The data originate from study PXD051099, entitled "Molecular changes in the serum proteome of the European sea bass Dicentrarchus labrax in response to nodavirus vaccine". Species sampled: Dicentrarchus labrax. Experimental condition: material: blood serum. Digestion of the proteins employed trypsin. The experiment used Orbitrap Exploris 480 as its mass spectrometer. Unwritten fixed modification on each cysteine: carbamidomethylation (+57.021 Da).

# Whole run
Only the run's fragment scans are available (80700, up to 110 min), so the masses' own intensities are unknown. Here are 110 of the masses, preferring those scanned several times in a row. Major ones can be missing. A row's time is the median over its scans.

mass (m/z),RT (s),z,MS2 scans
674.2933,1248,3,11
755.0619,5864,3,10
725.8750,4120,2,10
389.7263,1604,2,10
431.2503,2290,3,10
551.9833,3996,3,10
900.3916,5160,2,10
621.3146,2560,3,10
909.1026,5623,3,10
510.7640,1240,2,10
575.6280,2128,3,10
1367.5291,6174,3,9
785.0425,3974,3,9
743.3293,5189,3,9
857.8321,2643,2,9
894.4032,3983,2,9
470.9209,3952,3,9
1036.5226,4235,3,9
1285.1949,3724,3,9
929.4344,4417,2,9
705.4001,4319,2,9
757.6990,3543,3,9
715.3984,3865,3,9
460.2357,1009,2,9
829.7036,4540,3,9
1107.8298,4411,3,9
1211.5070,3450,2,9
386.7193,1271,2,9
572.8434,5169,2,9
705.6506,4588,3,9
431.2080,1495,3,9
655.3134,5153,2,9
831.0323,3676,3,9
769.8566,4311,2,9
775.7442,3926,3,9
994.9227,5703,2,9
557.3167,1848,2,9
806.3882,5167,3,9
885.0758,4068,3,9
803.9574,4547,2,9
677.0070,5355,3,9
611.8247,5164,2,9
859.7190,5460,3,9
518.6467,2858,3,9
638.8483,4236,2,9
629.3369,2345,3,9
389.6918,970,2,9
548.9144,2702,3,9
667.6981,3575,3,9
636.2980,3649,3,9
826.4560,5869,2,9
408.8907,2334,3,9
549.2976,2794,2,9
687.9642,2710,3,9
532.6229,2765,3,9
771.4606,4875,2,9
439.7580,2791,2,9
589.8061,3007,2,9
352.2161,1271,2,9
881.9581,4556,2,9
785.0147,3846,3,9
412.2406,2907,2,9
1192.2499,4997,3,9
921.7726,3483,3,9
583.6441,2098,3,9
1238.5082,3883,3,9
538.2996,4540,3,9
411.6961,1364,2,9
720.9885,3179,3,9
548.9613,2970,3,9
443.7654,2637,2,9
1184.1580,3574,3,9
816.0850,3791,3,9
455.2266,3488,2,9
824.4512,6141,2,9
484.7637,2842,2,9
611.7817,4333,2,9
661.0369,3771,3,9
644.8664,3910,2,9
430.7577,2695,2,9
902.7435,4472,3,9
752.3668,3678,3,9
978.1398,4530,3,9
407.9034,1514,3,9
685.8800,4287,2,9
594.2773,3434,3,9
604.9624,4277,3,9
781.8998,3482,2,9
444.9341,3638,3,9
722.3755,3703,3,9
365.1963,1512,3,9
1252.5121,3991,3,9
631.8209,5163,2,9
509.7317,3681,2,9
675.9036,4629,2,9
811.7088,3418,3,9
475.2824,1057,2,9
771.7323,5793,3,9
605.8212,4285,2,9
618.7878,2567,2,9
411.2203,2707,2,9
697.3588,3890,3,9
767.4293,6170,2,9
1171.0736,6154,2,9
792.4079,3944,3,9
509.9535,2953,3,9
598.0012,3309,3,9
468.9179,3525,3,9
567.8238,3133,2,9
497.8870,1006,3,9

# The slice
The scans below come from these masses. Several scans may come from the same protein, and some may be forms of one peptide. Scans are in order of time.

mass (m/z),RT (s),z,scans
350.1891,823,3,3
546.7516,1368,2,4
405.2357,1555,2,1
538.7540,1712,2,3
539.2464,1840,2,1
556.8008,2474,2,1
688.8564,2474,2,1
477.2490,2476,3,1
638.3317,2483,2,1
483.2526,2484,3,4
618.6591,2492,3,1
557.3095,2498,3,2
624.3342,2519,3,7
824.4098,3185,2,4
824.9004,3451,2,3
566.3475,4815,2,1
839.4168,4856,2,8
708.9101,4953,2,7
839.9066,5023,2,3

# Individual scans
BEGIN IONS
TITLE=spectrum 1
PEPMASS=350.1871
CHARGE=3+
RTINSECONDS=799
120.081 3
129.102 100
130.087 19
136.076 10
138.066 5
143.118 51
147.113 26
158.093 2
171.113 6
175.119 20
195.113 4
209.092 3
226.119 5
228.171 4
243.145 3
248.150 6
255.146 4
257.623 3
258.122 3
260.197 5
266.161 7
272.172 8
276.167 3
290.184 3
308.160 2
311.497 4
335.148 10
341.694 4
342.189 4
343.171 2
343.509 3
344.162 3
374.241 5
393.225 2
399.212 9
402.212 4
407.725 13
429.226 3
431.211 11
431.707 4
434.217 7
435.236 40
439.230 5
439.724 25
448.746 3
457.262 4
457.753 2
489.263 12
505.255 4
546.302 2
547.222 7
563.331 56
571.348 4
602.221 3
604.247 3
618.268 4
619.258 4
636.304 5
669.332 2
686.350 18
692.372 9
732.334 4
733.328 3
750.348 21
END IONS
Peptide: AVKNM(+15.99)DNIK (prob. 99%)
Protein: Hemoglobin beta embryonic-2 (LOC127373149, A0A1L6V011) (or a close relative)
Fragment assignments: 129.102 -> y1-H2O, 130.087 -> y1-NH3, 143.118 -> a2, 147.113 -> y1, 171.113 -> b2, 260.197 -> y2, 374.241 -> y3, 407.725 -> y7-CH4SO²⁺, 431.211 -> y7-NH3²⁺, 439.724 -> y7²⁺, 489.263 -> y4, 636.304 -> y5, 686.350 -> y6-CH4SO, 732.334 -> y6-H2O, 750.348 -> y6

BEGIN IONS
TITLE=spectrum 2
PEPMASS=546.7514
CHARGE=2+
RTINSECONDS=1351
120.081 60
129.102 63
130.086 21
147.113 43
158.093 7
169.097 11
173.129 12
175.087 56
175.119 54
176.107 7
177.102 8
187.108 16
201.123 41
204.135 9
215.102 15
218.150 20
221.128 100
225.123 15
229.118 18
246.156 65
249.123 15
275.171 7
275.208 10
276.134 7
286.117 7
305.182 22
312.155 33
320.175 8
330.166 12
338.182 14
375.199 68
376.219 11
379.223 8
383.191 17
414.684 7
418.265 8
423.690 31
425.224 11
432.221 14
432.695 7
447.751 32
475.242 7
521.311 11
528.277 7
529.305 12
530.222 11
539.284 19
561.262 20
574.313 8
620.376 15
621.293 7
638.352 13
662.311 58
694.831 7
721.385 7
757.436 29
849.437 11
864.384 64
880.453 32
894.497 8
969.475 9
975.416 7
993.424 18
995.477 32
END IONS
Peptide: VEW(+15.99)TEQER (prob. 90%)
Protein: Hemoglobin beta embryonic-2 (LOC127373149, A0A1L6V011) (or a close relative)
Fragment assignments: 158.093 -> y1-NH3, 175.119 -> y1, 201.123 -> a2, 229.118 -> b2, 423.690 -> y6-H2O²⁺, 432.221 -> y3, 432.695 -> y6²⁺, 561.262 -> y4, 662.311 -> y5, 864.384 -> y6, 975.416 -> y7-H2O, 993.424 -> y7

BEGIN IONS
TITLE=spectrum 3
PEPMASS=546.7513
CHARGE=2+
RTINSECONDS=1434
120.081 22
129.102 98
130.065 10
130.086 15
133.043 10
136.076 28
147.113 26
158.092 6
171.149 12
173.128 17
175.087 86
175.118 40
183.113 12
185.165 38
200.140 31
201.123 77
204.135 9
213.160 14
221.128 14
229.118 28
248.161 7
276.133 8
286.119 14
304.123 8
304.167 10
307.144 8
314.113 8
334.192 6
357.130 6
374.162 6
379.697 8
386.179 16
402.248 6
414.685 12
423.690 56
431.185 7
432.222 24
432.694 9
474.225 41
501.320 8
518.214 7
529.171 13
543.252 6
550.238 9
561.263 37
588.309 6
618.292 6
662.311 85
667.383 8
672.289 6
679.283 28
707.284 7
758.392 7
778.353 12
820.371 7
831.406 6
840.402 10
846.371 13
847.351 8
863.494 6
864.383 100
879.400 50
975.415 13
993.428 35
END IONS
The same precursor as scan 2. Recurring here: scan 2's b2, y1, y3, y4, y5, y6, y6²⁺ and y7.
Peptide: VEW(+15.99)TEQER (prob. 90%)
Protein: Hemoglobin beta embryonic-2 (LOC127373149, A0A1L6V011) (or a close relative)
Fragment assignments: 158.092 -> y1-NH3, 175.118 -> y1, 201.123 -> a2, 229.118 -> b2, 304.167 -> y2, 423.690 -> y6-H2O²⁺, 431.185 -> b3, 432.222 -> y3, 432.694 -> y6²⁺, 543.252 -> y4-H2O, 561.263 -> y4, 662.311 -> y5, 846.371 -> y6-H2O, 847.351 -> y6-NH3, 864.383 -> y6, 975.415 -> y7-H2O, 993.428 -> y7

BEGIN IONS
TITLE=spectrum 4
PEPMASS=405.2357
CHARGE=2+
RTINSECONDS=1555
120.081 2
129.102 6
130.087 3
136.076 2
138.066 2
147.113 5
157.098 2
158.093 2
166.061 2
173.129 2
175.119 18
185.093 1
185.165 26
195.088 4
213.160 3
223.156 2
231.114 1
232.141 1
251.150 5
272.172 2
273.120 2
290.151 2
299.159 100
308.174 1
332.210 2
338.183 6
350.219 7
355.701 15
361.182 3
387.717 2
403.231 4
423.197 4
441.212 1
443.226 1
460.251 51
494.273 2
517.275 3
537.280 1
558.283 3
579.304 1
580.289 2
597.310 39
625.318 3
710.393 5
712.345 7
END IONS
Peptide: VLHGLDR (prob. 99%)
Protein: Hemoglobin beta embryonic-2 (LOC127373149, A0A1L6V011) (or a close relative)
Fragment assignments: 158.093 -> y1-NH3, 175.119 -> y1, 185.165 -> a2, 195.088 -> int. HG, 213.160 -> b2, 223.156 -> int. LH-CO, 251.150 -> int. LH, 273.120 -> y2-NH3, 299.159 -> y5²⁺, 308.174 -> int. LHG, 332.210 -> b3-H2O, 350.219 -> b3, 355.701 -> y6²⁺, 403.231 -> y3, 423.197 -> int. HGLD, 443.226 -> y4-NH3, 460.251 -> y4, 579.304 -> y5-H2O, 580.289 -> y5-NH3, 597.310 -> y5, 710.393 -> y6

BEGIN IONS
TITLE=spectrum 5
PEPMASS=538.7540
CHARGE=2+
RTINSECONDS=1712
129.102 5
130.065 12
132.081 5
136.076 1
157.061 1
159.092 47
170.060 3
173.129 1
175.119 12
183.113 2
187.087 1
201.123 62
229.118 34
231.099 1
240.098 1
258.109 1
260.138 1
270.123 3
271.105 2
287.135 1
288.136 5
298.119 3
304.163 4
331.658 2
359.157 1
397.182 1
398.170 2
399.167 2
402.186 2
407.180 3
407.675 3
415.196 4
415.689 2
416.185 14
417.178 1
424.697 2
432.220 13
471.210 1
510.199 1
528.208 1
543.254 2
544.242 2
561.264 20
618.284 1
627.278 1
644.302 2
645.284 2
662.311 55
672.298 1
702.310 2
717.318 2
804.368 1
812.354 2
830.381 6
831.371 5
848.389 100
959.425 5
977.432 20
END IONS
Against scan 3, the neutral mass is about 15.99 Da lighter. The peaks in common include that scan's b2, y1, y2, y3, y4 and y5. Shifted by that mass, divided by the ion's charge: scan 3's b3 to 415.196, y6 to 848.389, y6²⁺ to 424.697, y7 to 977.432.
Peptide: VEWTEQER (prob. 99%)
Protein: Hemoglobin beta embryonic-2 (LOC127373149, A0A1L6V011) (or a close relative)
Fragment assignments: 159.092 -> imm W, 175.119 -> y1, 201.123 -> a2, 229.118 -> b2, 231.099 -> int. TE, 240.098 -> int. EQ-H2O, 258.109 -> int. EQ, 260.138 -> int. WT-CO, 270.123 -> int. WT-H2O, 287.135 -> y2-NH3, 288.136 -> int. WT, 304.163 -> y2, 331.658 -> y5²⁺, 359.157 -> int. TEQ, 397.182 -> b3-H2O, 399.167 -> int. EWT-H2O, 415.196 -> b3, 415.689 -> y6-H2O²⁺, 416.185 -> y6-NH3²⁺, 417.178 -> int. EWT, 424.697 -> y6²⁺, 432.220 -> y3, 543.254 -> y4-H2O, 561.264 -> y4, 627.278 -> b5-H2O, 644.302 -> y5-H2O, 645.284 -> b5, 662.311 -> y5, 830.381 -> y6-H2O, 848.389 -> y6, 959.425 -> y7-H2O, 977.432 -> y7

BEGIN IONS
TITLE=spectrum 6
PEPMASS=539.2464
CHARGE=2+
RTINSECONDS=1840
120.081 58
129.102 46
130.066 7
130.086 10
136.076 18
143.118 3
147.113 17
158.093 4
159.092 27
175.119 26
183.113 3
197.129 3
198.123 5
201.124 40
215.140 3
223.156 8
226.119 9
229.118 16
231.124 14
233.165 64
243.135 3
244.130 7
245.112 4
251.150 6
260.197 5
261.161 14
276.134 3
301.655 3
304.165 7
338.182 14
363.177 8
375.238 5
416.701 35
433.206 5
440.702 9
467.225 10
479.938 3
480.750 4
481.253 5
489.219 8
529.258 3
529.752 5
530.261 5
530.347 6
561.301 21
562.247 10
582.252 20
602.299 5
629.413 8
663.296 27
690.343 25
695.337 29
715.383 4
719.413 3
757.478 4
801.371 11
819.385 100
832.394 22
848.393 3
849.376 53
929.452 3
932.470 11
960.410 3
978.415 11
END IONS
Compared with scan 5, this peptide measures about 0.98 Da heavier. The peaks in common include scan 5's b2, y1 and y2. Moved by the same mass: that scan's y3 to 433.206, y4 to 562.247, y5 to 663.296, y6 to 849.376, y7 to 978.415.
Peptide: VEWTEQ(+0.98)ER (prob. 99%)
Protein: Hemoglobin beta embryonic-2 (LOC127373149, A0A1L6V011) (or a close relative)
Fragment assignments: 158.093 -> y1-NH3, 159.092 -> imm W, 175.119 -> y1, 201.124 -> a2, 229.118 -> b2, 304.165 -> y2, 433.206 -> y3, 562.247 -> y4, 663.296 -> y5, 849.376 -> y6, 960.410 -> y7-H2O, 978.415 -> y7

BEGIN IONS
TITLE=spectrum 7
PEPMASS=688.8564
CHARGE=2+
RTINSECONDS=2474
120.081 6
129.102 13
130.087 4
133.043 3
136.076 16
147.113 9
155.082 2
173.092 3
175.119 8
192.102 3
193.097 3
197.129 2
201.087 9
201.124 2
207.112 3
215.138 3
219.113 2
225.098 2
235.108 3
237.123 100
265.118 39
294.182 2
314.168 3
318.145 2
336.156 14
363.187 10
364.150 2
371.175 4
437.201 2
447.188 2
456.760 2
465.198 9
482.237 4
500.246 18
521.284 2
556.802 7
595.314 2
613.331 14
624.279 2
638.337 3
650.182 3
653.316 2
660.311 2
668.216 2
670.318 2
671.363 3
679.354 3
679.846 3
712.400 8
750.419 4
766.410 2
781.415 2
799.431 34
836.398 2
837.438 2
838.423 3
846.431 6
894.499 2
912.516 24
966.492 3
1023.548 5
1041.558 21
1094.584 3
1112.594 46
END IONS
Peptide: TYAELSVLHSEK (prob. 99%)
Protein: Hemoglobin beta embryonic-2 (LOC127373149, A0A1L6V011) (or a close relative)
Fragment assignments: 129.102 -> y1-H2O, 130.087 -> y1-NH3, 136.076 -> imm Y, 147.113 -> y1, 173.092 -> int. AE-CO, 201.087 -> int. AE, 201.124 -> int. LS, 207.112 -> int. YA-CO, 225.098 -> int. HS, 235.108 -> int. YA, 237.123 -> a2, 265.118 -> b2, 318.145 -> b3-H2O, 336.156 -> b3, 363.187 -> y3, 364.150 -> int. YAE, 437.201 -> a4, 447.188 -> b4-H2O, 456.760 -> y8²⁺, 465.198 -> b4, 482.237 -> y4-H2O, 500.246 -> y4, 521.284 -> y9²⁺, 556.802 -> y10²⁺, 595.314 -> y5-H2O, 613.331 -> y5, 638.337 -> y11²⁺, 679.846 -> precursor-H2O²⁺, 712.400 -> y6, 781.415 -> y7-H2O, 799.431 -> y7, 894.499 -> y8-H2O, 912.516 -> y8, 1023.548 -> y9-H2O, 1041.558 -> y9, 1094.584 -> y10-H2O, 1112.594 -> y10

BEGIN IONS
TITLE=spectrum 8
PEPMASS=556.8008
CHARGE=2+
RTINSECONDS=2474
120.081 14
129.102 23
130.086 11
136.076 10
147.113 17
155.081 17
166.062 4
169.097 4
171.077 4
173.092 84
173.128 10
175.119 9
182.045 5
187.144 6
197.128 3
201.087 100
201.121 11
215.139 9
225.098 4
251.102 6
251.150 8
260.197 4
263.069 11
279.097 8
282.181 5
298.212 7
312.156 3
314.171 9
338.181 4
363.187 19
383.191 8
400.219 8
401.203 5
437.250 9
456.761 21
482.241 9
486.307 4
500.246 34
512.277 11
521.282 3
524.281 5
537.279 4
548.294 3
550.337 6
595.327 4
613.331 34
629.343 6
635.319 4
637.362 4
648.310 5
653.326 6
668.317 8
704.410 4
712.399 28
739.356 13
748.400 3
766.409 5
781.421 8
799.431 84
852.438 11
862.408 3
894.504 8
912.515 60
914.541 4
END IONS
Against scan 7, this peptide measures about 264.11 Da lighter. Shared peaks include scan 7's y3, y4, y5, y6, y7, y8, y8²⁺ and y9²⁺. Shifted by that mass: scan 7's b4 to 201.087 (b2 here).
Peptide: AELSVLHSEK (prob. 99%)
Protein: Hemoglobin beta embryonic-2 (LOC127373149, A0A1L6V011) (or a close relative)
Fragment assignments: 129.102 -> y1-H2O, 130.086 -> y1-NH3, 147.113 -> y1, 173.092 -> a2, 173.128 -> int. LS-CO, 201.087 -> b2, 201.121 -> int. LS, 225.098 -> int. HS, 251.150 -> int. LH, 314.171 -> b3, 338.181 -> int. LHS, 363.187 -> y3, 383.191 -> b4-H2O, 400.219 -> y7²⁺, 401.203 -> b4, 437.250 -> int. SVLH, 456.761 -> y8²⁺, 500.246 -> y4, 512.277 -> y9-H2O²⁺, 521.282 -> y9²⁺, 613.331 -> y5, 712.399 -> y6, 781.421 -> y7-H2O, 799.431 -> y7, 894.504 -> y8-H2O, 912.515 -> y8

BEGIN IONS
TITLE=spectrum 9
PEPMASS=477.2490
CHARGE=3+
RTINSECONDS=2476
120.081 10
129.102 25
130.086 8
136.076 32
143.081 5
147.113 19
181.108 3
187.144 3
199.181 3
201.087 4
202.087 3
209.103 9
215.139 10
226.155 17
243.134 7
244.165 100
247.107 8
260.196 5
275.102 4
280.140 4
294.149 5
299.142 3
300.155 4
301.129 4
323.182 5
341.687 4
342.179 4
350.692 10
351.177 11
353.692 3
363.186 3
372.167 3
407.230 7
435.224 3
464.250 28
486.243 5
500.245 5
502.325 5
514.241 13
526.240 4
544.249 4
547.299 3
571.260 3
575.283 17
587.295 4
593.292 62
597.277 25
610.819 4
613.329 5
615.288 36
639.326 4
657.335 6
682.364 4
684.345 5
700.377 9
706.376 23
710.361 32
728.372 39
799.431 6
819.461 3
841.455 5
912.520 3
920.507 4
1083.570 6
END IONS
Peptide: AT(-18.01)YAELSVLHSEK (prob. 25%) / ATYAE(-18.01)LSVLHSEK (prob. 10%)
Protein: Hemoglobin beta embryonic-2 (LOC127373149, A0A1L6V011) (or a close relative), if the peptide is right
Fragment assignments for the first candidate: 129.102 -> y1-H2O, 130.086 -> y1-NH3, 136.076 -> imm Y, 147.113 -> y1, 363.186 -> y3, 500.245 -> y4, 613.329 -> y5, 799.431 -> y7, 912.520 -> y8

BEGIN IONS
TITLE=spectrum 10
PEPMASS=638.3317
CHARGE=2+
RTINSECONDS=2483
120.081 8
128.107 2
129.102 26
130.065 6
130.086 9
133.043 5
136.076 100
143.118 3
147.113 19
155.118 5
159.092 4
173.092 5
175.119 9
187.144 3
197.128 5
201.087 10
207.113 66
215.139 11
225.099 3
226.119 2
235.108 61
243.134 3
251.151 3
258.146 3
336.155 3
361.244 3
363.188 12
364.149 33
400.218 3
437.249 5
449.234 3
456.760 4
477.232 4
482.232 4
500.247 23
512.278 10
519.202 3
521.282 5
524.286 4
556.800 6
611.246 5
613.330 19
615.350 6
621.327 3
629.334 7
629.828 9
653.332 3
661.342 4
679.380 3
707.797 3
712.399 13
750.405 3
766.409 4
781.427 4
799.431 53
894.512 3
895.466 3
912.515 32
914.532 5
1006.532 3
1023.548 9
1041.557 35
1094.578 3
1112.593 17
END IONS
Compared with scan 7, this peptide measures about 101.05 Da lighter. Shared peaks include that scan's y6, y7, y8, y8²⁺, y9, y9²⁺, y10 and y10²⁺. Moved by the same mass: that scan's b3 to 235.108 (b2 here), b4 to 364.149 (b3 here).
Peptide: YAELSVLHSEK (prob. 99%)
Protein: Hemoglobin beta embryonic-2 (LOC127373149, A0A1L6V011) (or a close relative)
Fragment assignments: 129.102 -> y1-H2O, 130.086 -> y1-NH3, 136.076 -> imm Y, 147.113 -> y1, 173.092 -> int. AE-CO, 201.087 -> int. AE, 207.113 -> a2, 215.139 -> int. EL-CO, 225.099 -> int. HS, 235.108 -> b2, 243.134 -> int. EL, 251.151 -> int. LH, 258.146 -> y2-H2O, 336.155 -> a3, 363.188 -> y3, 364.149 -> b3, 400.218 -> y7²⁺, 437.249 -> int. SVLH, 456.760 -> y8²⁺, 477.232 -> b4, 482.232 -> y4-H2O, 500.247 -> y4, 512.278 -> y9-H2O²⁺, 521.282 -> y9²⁺, 556.800 -> y10²⁺, 613.330 -> y5, 712.399 -> y6, 781.427 -> y7-H2O, 799.431 -> y7, 894.512 -> y8-H2O, 895.466 -> b8-H2O, 912.515 -> y8, 1023.548 -> y9-H2O, 1041.557 -> y9, 1094.578 -> y10-H2O, 1112.593 -> y10

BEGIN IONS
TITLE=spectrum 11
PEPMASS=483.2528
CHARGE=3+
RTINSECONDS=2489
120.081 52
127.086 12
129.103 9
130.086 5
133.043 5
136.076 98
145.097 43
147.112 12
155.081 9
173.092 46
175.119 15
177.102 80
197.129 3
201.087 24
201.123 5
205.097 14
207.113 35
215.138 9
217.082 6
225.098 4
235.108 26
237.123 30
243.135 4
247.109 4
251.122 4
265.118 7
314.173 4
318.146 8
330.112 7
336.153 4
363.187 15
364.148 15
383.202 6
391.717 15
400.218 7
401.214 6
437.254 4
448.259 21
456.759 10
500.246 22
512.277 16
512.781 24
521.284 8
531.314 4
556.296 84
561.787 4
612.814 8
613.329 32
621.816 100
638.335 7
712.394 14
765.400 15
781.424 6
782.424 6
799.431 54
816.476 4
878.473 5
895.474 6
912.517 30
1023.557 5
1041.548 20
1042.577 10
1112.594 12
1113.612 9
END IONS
Compared with scan 7, this peptide measures about 71.04 Da heavier. The peaks in common include scan 7's y6, y7, y8, y8²⁺, y9, y9²⁺, y10 and y11²⁺. Shifted by that mass: that scan's b2 to 336.153 (b3 here).
Peptide: ATYAELSVLHSEK (prob. 99%)
Protein: Hemoglobin beta embryonic-2 (LOC127373149, A0A1L6V011) (or a close relative)
Fragment assignments: 129.103 -> y1-H2O, 130.086 -> y1-NH3, 136.076 -> imm Y, 145.097 -> a2, 147.112 -> y1, 155.081 -> b2-H2O, 173.092 -> b2, 201.087 -> int. AE, 201.123 -> int. LS, 207.113 -> int. YA-CO, 215.138 -> int. EL-CO, 217.082 -> int. SE, 225.098 -> int. HS, 235.108 -> int. YA, 237.123 -> int. TY-CO, 243.135 -> int. EL, 247.109 -> int. TY-H2O, 265.118 -> int. TY, 314.173 -> int. AEL, 318.146 -> b3-H2O, 336.153 -> b3, 363.187 -> y3, 364.148 -> int. YAE, 400.218 -> y7²⁺, 456.759 -> y8²⁺, 500.246 -> y4, 512.277 -> y9-H2O²⁺, 521.284 -> y9²⁺, 613.329 -> y5, 638.335 -> y11²⁺, 712.394 -> y6, 781.424 -> y7-H2O, 799.431 -> y7, 912.517 -> y8, 1023.557 -> y9-H2O, 1041.548 -> y9, 1112.594 -> y10

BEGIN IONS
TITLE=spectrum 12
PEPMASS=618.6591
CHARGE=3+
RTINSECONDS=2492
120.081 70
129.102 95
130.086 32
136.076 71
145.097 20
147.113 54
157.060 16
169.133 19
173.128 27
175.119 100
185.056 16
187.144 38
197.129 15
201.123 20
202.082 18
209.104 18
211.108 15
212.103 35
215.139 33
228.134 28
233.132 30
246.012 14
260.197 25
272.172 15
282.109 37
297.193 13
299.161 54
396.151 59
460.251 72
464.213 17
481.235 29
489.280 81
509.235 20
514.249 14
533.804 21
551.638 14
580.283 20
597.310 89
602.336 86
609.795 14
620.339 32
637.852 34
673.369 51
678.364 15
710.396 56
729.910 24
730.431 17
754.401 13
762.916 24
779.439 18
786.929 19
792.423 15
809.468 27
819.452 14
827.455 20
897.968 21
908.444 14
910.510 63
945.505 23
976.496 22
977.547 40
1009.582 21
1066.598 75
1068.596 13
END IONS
Relative to scan 4, this peptide measures about 1044.50 Da heavier. The peaks in common include that scan's y1, y4, y5, y5²⁺ and y6.
Peptide: SN(-17.03)PNIAAHGVTVLHGLDR (prob. 55%) / SNPN(-17.03)IAAHGVTVLHGLDR (prob. 15%)
Protein: Hemoglobin beta embryonic-2 (LOC127373149, A0A1L6V011) (or a close relative), if the peptide is right
Fragment assignments for the first candidate: 157.060 -> a2, 173.128 -> int. VT-CO, 175.119 -> y1, 185.056 -> b2, 201.123 -> int. VT, 209.104 -> int. AH, 212.103 -> int. PN, 228.134 -> int. NI, 282.109 -> b3, 299.161 -> y5²⁺, 396.151 -> b4, 460.251 -> y4, 464.213 -> b10-NH3²⁺, 509.235 -> b5, 514.249 -> b11-H2O²⁺, 533.804 -> y10²⁺, 597.310 -> y5, 602.336 -> y11²⁺, 637.852 -> y12²⁺, 673.369 -> y13²⁺, 710.396 -> y6, 729.910 -> y14²⁺, 786.929 -> y15²⁺, 809.468 -> y7, 910.510 -> y8, 1009.582 -> y9, 1066.598 -> y10

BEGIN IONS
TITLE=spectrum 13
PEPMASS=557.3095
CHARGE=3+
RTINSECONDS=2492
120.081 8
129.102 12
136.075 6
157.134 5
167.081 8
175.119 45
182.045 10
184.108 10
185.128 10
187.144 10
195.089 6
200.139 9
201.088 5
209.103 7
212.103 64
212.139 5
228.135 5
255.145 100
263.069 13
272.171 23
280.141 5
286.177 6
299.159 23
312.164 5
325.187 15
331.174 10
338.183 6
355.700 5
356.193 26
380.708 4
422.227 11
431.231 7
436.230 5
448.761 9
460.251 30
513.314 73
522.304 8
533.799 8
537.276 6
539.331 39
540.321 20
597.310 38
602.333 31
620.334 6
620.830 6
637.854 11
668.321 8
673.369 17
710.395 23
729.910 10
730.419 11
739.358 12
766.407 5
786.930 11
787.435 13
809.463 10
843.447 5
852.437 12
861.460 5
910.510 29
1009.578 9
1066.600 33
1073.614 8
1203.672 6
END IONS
Relative to scan 4, the neutral mass is about 860.45 Da heavier. Shared peaks include scan 4's y1, y4, y5, y5²⁺, y6 and y6²⁺. Moved by the same mass: scan 4's b2 to 1073.614 (b11 here).
Peptide: PNIAAHGVTVLHGLDR (prob. 99%)
Protein: Hemoglobin beta embryonic-2 (LOC127373149, A0A1L6V011) (or a close relative)
Fragment assignments: 157.134 -> int. IA-CO, 175.119 -> y1, 184.108 -> a2, 185.128 -> int. IA, 195.089 -> int. HG, 200.139 -> int. NI-CO, 209.103 -> int. AH, 212.103 -> b2, 228.135 -> int. NI, 280.141 -> int. AAH, 299.159 -> y5²⁺, 325.187 -> b3, 331.174 -> b7²⁺, 355.700 -> y6²⁺, 380.708 -> b8²⁺, 422.227 -> b9-H2O²⁺, 431.231 -> b9²⁺, 460.251 -> y4, 533.799 -> y10²⁺, 597.310 -> y5, 602.333 -> y11²⁺, 637.854 -> y12²⁺, 673.369 -> y13²⁺, 710.395 -> y6, 729.910 -> y14²⁺, 786.930 -> y15²⁺, 787.435 -> y15²⁺ isotope, 809.463 -> y7, 843.447 -> b9-H2O, 861.460 -> b9, 910.510 -> y8, 1009.578 -> y9, 1066.600 -> y10, 1073.614 -> b11

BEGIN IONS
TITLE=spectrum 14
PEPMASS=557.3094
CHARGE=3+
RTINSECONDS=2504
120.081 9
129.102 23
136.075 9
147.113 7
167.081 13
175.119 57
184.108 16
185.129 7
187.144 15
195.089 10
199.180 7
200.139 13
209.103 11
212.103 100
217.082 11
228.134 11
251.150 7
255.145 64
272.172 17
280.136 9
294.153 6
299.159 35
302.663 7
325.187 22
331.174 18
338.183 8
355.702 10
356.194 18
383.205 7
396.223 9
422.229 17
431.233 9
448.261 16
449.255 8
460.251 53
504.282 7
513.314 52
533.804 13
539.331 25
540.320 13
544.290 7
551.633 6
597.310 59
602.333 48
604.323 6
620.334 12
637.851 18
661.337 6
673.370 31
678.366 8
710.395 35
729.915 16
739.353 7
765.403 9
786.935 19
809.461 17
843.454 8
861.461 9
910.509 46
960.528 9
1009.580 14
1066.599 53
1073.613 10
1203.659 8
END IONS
Same precursor as scan 13 and at about the same time. The peaks in common include scan 13's y9, y10, y10²⁺, y11²⁺, y12²⁺, y13²⁺, y14²⁺ and y15²⁺.
Peptide: PNIAAHGVTVLHGLDR (prob. 99%)
Protein: Hemoglobin beta embryonic-2 (LOC127373149, A0A1L6V011) (or a close relative)
Fragment assignments: 175.119 -> y1, 184.108 -> a2, 185.129 -> int. IA, 195.089 -> int. HG, 200.139 -> int. NI-CO, 209.103 -> int. AH, 212.103 -> b2, 228.134 -> int. NI, 251.150 -> int. LH, 294.153 -> b6-NH3²⁺, 299.159 -> y5²⁺, 302.663 -> b6²⁺, 325.187 -> b3, 331.174 -> b7²⁺, 355.702 -> y6²⁺, 396.223 -> b4, 422.229 -> b9-H2O²⁺, 431.233 -> b9²⁺, 449.255 -> b5-H2O, 460.251 -> y4, 533.804 -> y10²⁺, 551.633 -> precursor-NH3³⁺, 597.310 -> y5, 602.333 -> y11²⁺, 604.323 -> b6, 637.851 -> y12²⁺, 661.337 -> b7, 673.370 -> y13²⁺, 710.395 -> y6, 729.915 -> y14²⁺, 786.935 -> y15²⁺, 809.461 -> y7, 843.454 -> b9-H2O, 861.461 -> b9, 910.509 -> y8, 960.528 -> b10, 1009.580 -> y9, 1066.599 -> y10, 1073.613 -> b11, 1203.659 -> y11

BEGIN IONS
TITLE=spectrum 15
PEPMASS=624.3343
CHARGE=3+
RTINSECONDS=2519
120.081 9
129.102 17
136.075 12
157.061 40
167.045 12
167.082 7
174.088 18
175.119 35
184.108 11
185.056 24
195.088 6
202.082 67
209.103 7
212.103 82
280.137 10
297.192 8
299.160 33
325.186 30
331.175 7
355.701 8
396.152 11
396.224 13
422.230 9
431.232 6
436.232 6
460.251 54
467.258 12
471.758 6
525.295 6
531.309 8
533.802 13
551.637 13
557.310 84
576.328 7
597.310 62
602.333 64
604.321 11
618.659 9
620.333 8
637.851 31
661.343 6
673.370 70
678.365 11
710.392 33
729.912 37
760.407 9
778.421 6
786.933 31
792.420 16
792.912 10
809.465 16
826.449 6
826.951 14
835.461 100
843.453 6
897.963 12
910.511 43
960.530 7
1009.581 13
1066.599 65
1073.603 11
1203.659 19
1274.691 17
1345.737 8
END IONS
Against scan 13, the neutral mass is about 201.07 Da heavier. The peaks in common include scan 13's y8, y9, y10, y10²⁺, y11²⁺, y13²⁺, y14²⁺ and y15²⁺. Shifted by that mass: scan 13's b11 to 1274.691 (b13 here).
Peptide: SNPNIAAHGVTVLHGLDR (prob. 99%)
Protein: Hemoglobin beta embryonic-2 (LOC127373149, A0A1L6V011) (or a close relative)
Fragment assignments: 174.088 -> a2, 175.119 -> y1, 184.108 -> int. NP-CO, 185.056 -> b2-NH3, 195.088 -> int. HG, 202.082 -> b2, 209.103 -> int. AH, 212.103 -> int. NP, 299.160 -> y5²⁺, 325.186 -> int. PNI, 355.701 -> y6²⁺, 396.152 -> b4-NH3, 396.224 -> int. PNIA, 460.251 -> y4, 467.258 -> int. PNIAA, 525.295 -> y10-NH3²⁺, 533.802 -> y10²⁺, 557.310 -> y16³⁺, 602.333 -> y11²⁺, 604.321 -> int. PNIAAH, 618.659 -> precursor-NH3³⁺, 637.851 -> b13²⁺, 673.370 -> y13²⁺, 710.392 -> y6, 729.912 -> y14²⁺, 778.421 -> y15-NH3²⁺, 786.933 -> y15²⁺, 809.465 -> y7, 826.449 -> y16-H2O²⁺, 826.951 -> y16-NH3²⁺, 835.461 -> y16²⁺, 910.511 -> y8, 1009.581 -> y9, 1066.599 -> y10, 1203.659 -> y11, 1274.691 -> b13, 1345.737 -> y13

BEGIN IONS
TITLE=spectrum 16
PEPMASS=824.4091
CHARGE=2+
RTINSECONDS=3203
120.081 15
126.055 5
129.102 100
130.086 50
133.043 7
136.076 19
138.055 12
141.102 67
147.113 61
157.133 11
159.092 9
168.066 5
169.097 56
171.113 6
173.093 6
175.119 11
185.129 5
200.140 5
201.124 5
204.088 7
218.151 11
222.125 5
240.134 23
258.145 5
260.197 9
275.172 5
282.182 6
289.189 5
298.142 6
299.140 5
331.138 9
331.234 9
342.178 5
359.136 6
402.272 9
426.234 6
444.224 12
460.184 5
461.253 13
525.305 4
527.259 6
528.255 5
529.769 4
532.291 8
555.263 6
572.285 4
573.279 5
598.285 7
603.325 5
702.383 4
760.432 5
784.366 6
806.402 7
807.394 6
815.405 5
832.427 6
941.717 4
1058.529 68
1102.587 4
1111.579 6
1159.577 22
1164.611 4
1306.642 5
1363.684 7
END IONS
Peptide: LGNGFTPETQAAWQK (prob. 99%)
Protein: Hemoglobin beta embryonic-2 (LOC127373149, A0A1L6V011) (or a close relative)
Fragment assignments: 120.081 -> imm F, 129.102 -> y1-H2O, 130.086 -> y1-NH3, 147.113 -> y1, 159.092 -> imm W, 171.113 -> b2, 258.145 -> y2-NH3, 275.172 -> y2, 342.178 -> b4, 444.224 -> y3-NH3, 461.253 -> y3, 529.769 -> y9²⁺, 532.291 -> y4, 572.285 -> b6-H2O, 598.285 -> int. PETQAA, 603.325 -> y5, 815.405 -> precursor-H2O²⁺, 832.427 -> y7, 1058.529 -> y9, 1159.577 -> y10, 1306.642 -> y11, 1363.684 -> y12

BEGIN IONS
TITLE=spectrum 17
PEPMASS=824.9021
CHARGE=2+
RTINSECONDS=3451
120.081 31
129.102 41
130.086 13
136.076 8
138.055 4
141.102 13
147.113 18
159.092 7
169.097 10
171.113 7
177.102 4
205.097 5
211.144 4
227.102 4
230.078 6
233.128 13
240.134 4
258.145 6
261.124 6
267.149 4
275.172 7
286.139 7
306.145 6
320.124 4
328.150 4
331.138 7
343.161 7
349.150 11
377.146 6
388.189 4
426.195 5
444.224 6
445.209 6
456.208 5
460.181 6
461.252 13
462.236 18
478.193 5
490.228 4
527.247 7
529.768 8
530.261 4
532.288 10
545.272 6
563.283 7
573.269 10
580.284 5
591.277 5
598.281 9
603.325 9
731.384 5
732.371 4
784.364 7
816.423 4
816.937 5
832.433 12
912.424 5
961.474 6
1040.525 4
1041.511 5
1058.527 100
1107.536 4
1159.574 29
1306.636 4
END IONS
Compared with scan 16, the neutral mass is about 0.99 Da heavier. The peaks in common include that scan's y3, y4, y5, y7, y9, y9²⁺, y10 and y11. Shifted by that mass: scan 16's b4 to 343.161.
Peptide: LGN(+0.98)GFTPETQAAWQK (prob. 99%)
Protein: Hemoglobin beta embryonic-2 (LOC127373149, A0A1L6V011) (or a close relative)
Fragment assignments: 120.081 -> imm F, 129.102 -> y1-H2O, 130.086 -> y1-NH3, 147.113 -> y1, 159.092 -> imm W, 171.113 -> b2, 177.102 -> int. GF-CO, 205.097 -> int. GF, 227.102 -> int. PE, 230.078 -> int. GN(+0.98)G, 258.145 -> a3, 275.172 -> y2, 286.139 -> b3, 306.145 -> int. GFT, 320.124 -> int. N(+0.98)GF, 328.150 -> int. TPE, 343.161 -> b4, 377.146 -> int. GN(+0.98)GF, 444.224 -> y3-NH3, 456.208 -> int. PETQ, 461.252 -> y3, 462.236 -> a5, 490.228 -> b5, 527.247 -> int. PETQA, 529.768 -> y9²⁺, 532.288 -> y4, 563.283 -> a6, 573.269 -> b6-H2O, 591.277 -> b6, 598.281 -> int. PETQAA, 603.325 -> y5, 731.384 -> y6, 832.433 -> y7, 961.474 -> y8, 1040.525 -> y9-H2O, 1058.527 -> y9, 1159.574 -> y10, 1306.636 -> y11

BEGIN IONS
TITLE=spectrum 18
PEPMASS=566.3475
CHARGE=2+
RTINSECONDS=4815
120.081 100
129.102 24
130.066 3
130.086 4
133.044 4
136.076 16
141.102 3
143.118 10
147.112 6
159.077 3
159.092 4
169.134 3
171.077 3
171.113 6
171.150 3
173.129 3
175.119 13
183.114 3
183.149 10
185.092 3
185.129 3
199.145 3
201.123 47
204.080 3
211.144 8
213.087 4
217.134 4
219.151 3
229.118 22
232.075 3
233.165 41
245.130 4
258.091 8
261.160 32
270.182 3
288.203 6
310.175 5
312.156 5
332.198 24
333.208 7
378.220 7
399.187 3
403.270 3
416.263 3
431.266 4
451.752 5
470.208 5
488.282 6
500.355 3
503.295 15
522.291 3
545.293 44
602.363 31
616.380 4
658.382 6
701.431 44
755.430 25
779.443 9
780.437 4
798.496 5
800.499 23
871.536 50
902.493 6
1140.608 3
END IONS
Peptide: FLAVVVSALGR (prob. 98%)
Protein: Hemoglobin beta embryonic-2 (LOC127373149, A0A1L6V011) (or a close relative)
Fragment assignments: 120.081 -> imm F, 143.118 -> int. AV-CO, 159.077 -> int. SA, 171.113 -> int. AV, 171.150 -> int. VV-CO, 175.119 -> y1, 185.129 -> int. LA, 199.145 -> int. VV, 233.165 -> a2, 261.160 -> b2, 270.182 -> int. AVV, 332.198 -> b3, 403.270 -> a4, 416.263 -> y4, 431.266 -> b4, 503.295 -> y5, 602.363 -> y6, 701.431 -> y7, 800.499 -> y8, 871.536 -> y9

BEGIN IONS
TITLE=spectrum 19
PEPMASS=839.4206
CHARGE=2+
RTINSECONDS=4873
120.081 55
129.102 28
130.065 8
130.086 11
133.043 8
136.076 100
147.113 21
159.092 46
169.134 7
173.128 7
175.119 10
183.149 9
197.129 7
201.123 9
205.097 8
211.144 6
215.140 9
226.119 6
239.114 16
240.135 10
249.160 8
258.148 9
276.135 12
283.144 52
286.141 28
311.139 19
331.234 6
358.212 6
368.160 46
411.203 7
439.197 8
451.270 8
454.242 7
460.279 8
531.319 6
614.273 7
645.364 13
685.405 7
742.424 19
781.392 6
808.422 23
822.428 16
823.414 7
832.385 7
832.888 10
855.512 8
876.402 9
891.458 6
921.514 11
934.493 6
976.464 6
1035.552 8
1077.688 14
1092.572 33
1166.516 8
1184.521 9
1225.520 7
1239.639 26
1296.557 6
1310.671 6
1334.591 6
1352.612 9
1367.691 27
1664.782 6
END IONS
Peptide: YFGAFGNLYNAEAIK (prob. 99%)
Protein: Hemoglobin beta embryonic-2 (LOC127373149, A0A1L6V011) (or a close relative)
Fragment assignments: 120.081 -> imm F, 129.102 -> y1-H2O, 130.086 -> y1-NH3, 136.076 -> imm Y, 147.113 -> y1, 205.097 -> int. FG, 276.135 -> int. FGA, 283.144 -> a2, 311.139 -> b2, 331.234 -> y3, 368.160 -> b3, 411.203 -> a4, 439.197 -> b4, 460.279 -> y4, 531.319 -> y5, 645.364 -> y6, 808.422 -> y7, 921.514 -> y8, 1035.552 -> y9, 1092.572 -> y10, 1239.639 -> y11, 1310.671 -> y12, 1367.691 -> y13

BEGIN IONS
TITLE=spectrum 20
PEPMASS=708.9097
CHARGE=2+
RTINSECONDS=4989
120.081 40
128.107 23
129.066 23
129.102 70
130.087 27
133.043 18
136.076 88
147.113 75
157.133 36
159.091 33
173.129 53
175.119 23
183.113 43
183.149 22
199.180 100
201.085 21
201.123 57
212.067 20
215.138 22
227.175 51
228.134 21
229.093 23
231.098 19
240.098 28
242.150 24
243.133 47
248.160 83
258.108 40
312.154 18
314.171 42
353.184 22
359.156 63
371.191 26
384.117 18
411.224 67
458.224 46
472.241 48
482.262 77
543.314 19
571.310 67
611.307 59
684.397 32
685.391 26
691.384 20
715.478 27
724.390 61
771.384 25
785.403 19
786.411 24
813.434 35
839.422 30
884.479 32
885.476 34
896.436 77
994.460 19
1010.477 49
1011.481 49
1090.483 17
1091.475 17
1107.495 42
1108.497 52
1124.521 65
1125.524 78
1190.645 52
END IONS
Peptide: LLSDCLTIVIAAK (prob. 90%)
Protein: Hemoglobin beta embryonic-2 (LOC127373149, A0A1L6V011) (or a close relative)
Fragment assignments: 129.102 -> y1-H2O, 130.087 -> y1-NH3, 133.043 -> imm C(cam), 147.113 -> y1, 199.180 -> a2, 201.123 -> y2-NH3, 227.175 -> b2, 411.224 -> b4-H2O, 543.314 -> y10-H2O²⁺, 715.478 -> y7, 1190.645 -> y11
Looks chimeric with: VTEQLIEAINNGDLEAYTK (3+), giving 248.160 -> y2, 458.224 -> b4, 482.262 -> y4, 571.310 -> b5, 611.307 -> y5, 684.397 -> b6, 724.390 -> y6, 813.434 -> b7, 896.436 -> y8, 1010.477 -> y9, 1124.521 -> y10

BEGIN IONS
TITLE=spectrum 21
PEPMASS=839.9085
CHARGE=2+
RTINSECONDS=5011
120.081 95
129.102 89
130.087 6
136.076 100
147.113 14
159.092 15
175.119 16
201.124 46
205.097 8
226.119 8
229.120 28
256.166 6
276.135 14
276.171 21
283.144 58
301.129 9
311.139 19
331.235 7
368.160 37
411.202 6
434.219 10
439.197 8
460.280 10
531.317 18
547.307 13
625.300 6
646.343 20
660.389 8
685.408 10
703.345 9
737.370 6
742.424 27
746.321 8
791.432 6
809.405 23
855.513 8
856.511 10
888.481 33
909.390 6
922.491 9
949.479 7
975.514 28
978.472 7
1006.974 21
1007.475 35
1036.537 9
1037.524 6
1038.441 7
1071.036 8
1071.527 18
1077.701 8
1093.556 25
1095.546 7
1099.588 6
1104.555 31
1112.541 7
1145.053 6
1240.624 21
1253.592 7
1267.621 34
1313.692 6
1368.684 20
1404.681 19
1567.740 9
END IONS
Compared with scan 19, this peptide measures about 0.98 Da heavier. Recurring here: scan 19's b2, b3, b4, y1, y3, y4 and y5. Shifted by that mass: that scan's y6 to 646.343, y7 to 809.405, y8 to 922.491, y9 to 1036.537, y10 to 1093.556.
Peptide: YFGAFGNLYN(+0.98)AEAIK (prob. 99%)
Protein: Hemoglobin beta embryonic-2 (LOC127373149, A0A1L6V011) (or a close relative)
Fragment assignments: 120.081 -> imm F, 129.102 -> y1-H2O, 130.087 -> y1-NH3, 136.076 -> imm Y, 147.113 -> y1, 205.097 -> int. FG, 276.135 -> int. FGA, 283.144 -> a2, 311.139 -> b2, 331.235 -> y3, 368.160 -> b3, 411.202 -> a4, 439.197 -> b4, 460.280 -> y4, 531.317 -> y5, 646.343 -> y6, 809.405 -> y7, 922.491 -> y8, 1036.537 -> y9, 1093.556 -> y10, 1240.624 -> y11, 1368.684 -> y13

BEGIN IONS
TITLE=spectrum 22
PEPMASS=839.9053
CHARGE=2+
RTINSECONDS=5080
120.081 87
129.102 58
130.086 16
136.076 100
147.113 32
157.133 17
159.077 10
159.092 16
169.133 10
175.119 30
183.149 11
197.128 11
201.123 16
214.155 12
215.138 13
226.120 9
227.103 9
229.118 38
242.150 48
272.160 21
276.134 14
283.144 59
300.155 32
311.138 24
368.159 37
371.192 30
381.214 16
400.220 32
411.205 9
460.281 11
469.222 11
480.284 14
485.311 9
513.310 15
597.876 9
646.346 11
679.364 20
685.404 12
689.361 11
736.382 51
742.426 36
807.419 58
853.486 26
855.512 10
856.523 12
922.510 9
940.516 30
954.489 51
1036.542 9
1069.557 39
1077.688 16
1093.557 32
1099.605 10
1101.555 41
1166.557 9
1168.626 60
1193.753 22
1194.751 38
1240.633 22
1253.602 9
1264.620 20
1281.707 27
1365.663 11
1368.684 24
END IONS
Same precursor as scan 21. The peaks in common include that scan's b3, y1, y4, y6, y9, y10, y11 and y13.
Peptide: YFGAFGNLYN(+0.98)AEAIK (prob. 75%) / YFGAFGN(+0.98)LYNAEAIK (prob. 15%)
Protein: Hemoglobin beta embryonic-2 (LOC127373149, A0A1L6V011) (or a close relative)
Fragment assignments for the first candidate: 120.081 -> imm F, 129.102 -> y1-H2O, 130.086 -> y1-NH3, 136.076 -> imm Y, 147.113 -> y1, 276.134 -> int. FGA, 283.144 -> a2, 311.138 -> b2, 368.159 -> b3, 460.281 -> y4, 513.310 -> y5-H2O, 646.346 -> y6, 1036.542 -> y9, 1093.557 -> y10, 1240.633 -> y11, 1368.684 -> y13

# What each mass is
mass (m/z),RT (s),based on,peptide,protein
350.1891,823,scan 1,AVKNM(+15.99)DNIK,Hemoglobin beta embryonic-2 (A0A1L6V011) (or a close relative)
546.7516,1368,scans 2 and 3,VEW(+15.99)TEQER,Hemoglobin beta embryonic-2 (A0A1L6V011) (or a close relative)
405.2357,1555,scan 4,VLHGLDR,Hemoglobin beta embryonic-2 (A0A1L6V011) (or a close relative)
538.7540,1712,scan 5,VEWTEQER,Hemoglobin beta embryonic-2 (A0A1L6V011) (or a close relative)
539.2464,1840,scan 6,VEWTEQ(+0.98)ER,Hemoglobin beta embryonic-2 (A0A1L6V011) (or a close relative)
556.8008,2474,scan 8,AELSVLHSEK,Hemoglobin beta embryonic-2 (A0A1L6V011) (or a close relative)
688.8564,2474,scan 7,TYAELSVLHSEK,Hemoglobin beta embryonic-2 (A0A1L6V011) (or a close relative)
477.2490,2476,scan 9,AT(-18.01)YAELSVLHSEK (only a guess),"Hemoglobin beta embryonic-2 (A0A1L6V011) (or a close relative), if the peptide is right"
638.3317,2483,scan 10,YAELSVLHSEK,Hemoglobin beta embryonic-2 (A0A1L6V011) (or a close relative)
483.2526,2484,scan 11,ATYAELSVLHSEK,Hemoglobin beta embryonic-2 (A0A1L6V011) (or a close relative)
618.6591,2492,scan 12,SN(-17.03)PNIAAHGVTVLHGLDR (uncertain),"Hemoglobin beta embryonic-2 (A0A1L6V011) (or a close relative), if the peptide is right"
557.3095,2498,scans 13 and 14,PNIAAHGVTVLHGLDR,Hemoglobin beta embryonic-2 (A0A1L6V011) (or a close relative)
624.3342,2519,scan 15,SNPNIAAHGVTVLHGLDR,Hemoglobin beta embryonic-2 (A0A1L6V011) (or a close relative)
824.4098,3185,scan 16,LGNGFTPETQAAWQK,Hemoglobin beta embryonic-2 (A0A1L6V011) (or a close relative)
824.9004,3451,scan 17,LGN(+0.98)GFTPETQAAWQK,Hemoglobin beta embryonic-2 (A0A1L6V011) (or a close relative)
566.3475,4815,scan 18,FLAVVVSALGR,Hemoglobin beta embryonic-2 (A0A1L6V011) (or a close relative)
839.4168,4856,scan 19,YFGAFGNLYNAEAIK,Hemoglobin beta embryonic-2 (A0A1L6V011) (or a close relative)
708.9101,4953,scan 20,LLSDCLTIVIAAK,Hemoglobin beta embryonic-2 (A0A1L6V011) (or a close relative)
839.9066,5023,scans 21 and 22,YFGAFGNLYN(+0.98)AEAIK,Hemoglobin beta embryonic-2 (A0A1L6V011) (or a close relative)

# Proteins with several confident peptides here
- Scans 1, 2, 3, 4, 5, 6, 7, 8, 10, 11, 13, 14, 15, 16, 17, 18, 19, 20, 21 and 22: 13 peptides of Hemoglobin beta embryonic-2 (LOC127373149, A0A1L6V011). These scans cover residues 2-9, 42-96 and 106-144 of its 147 residues. Scans 9 and 12 may belong here too.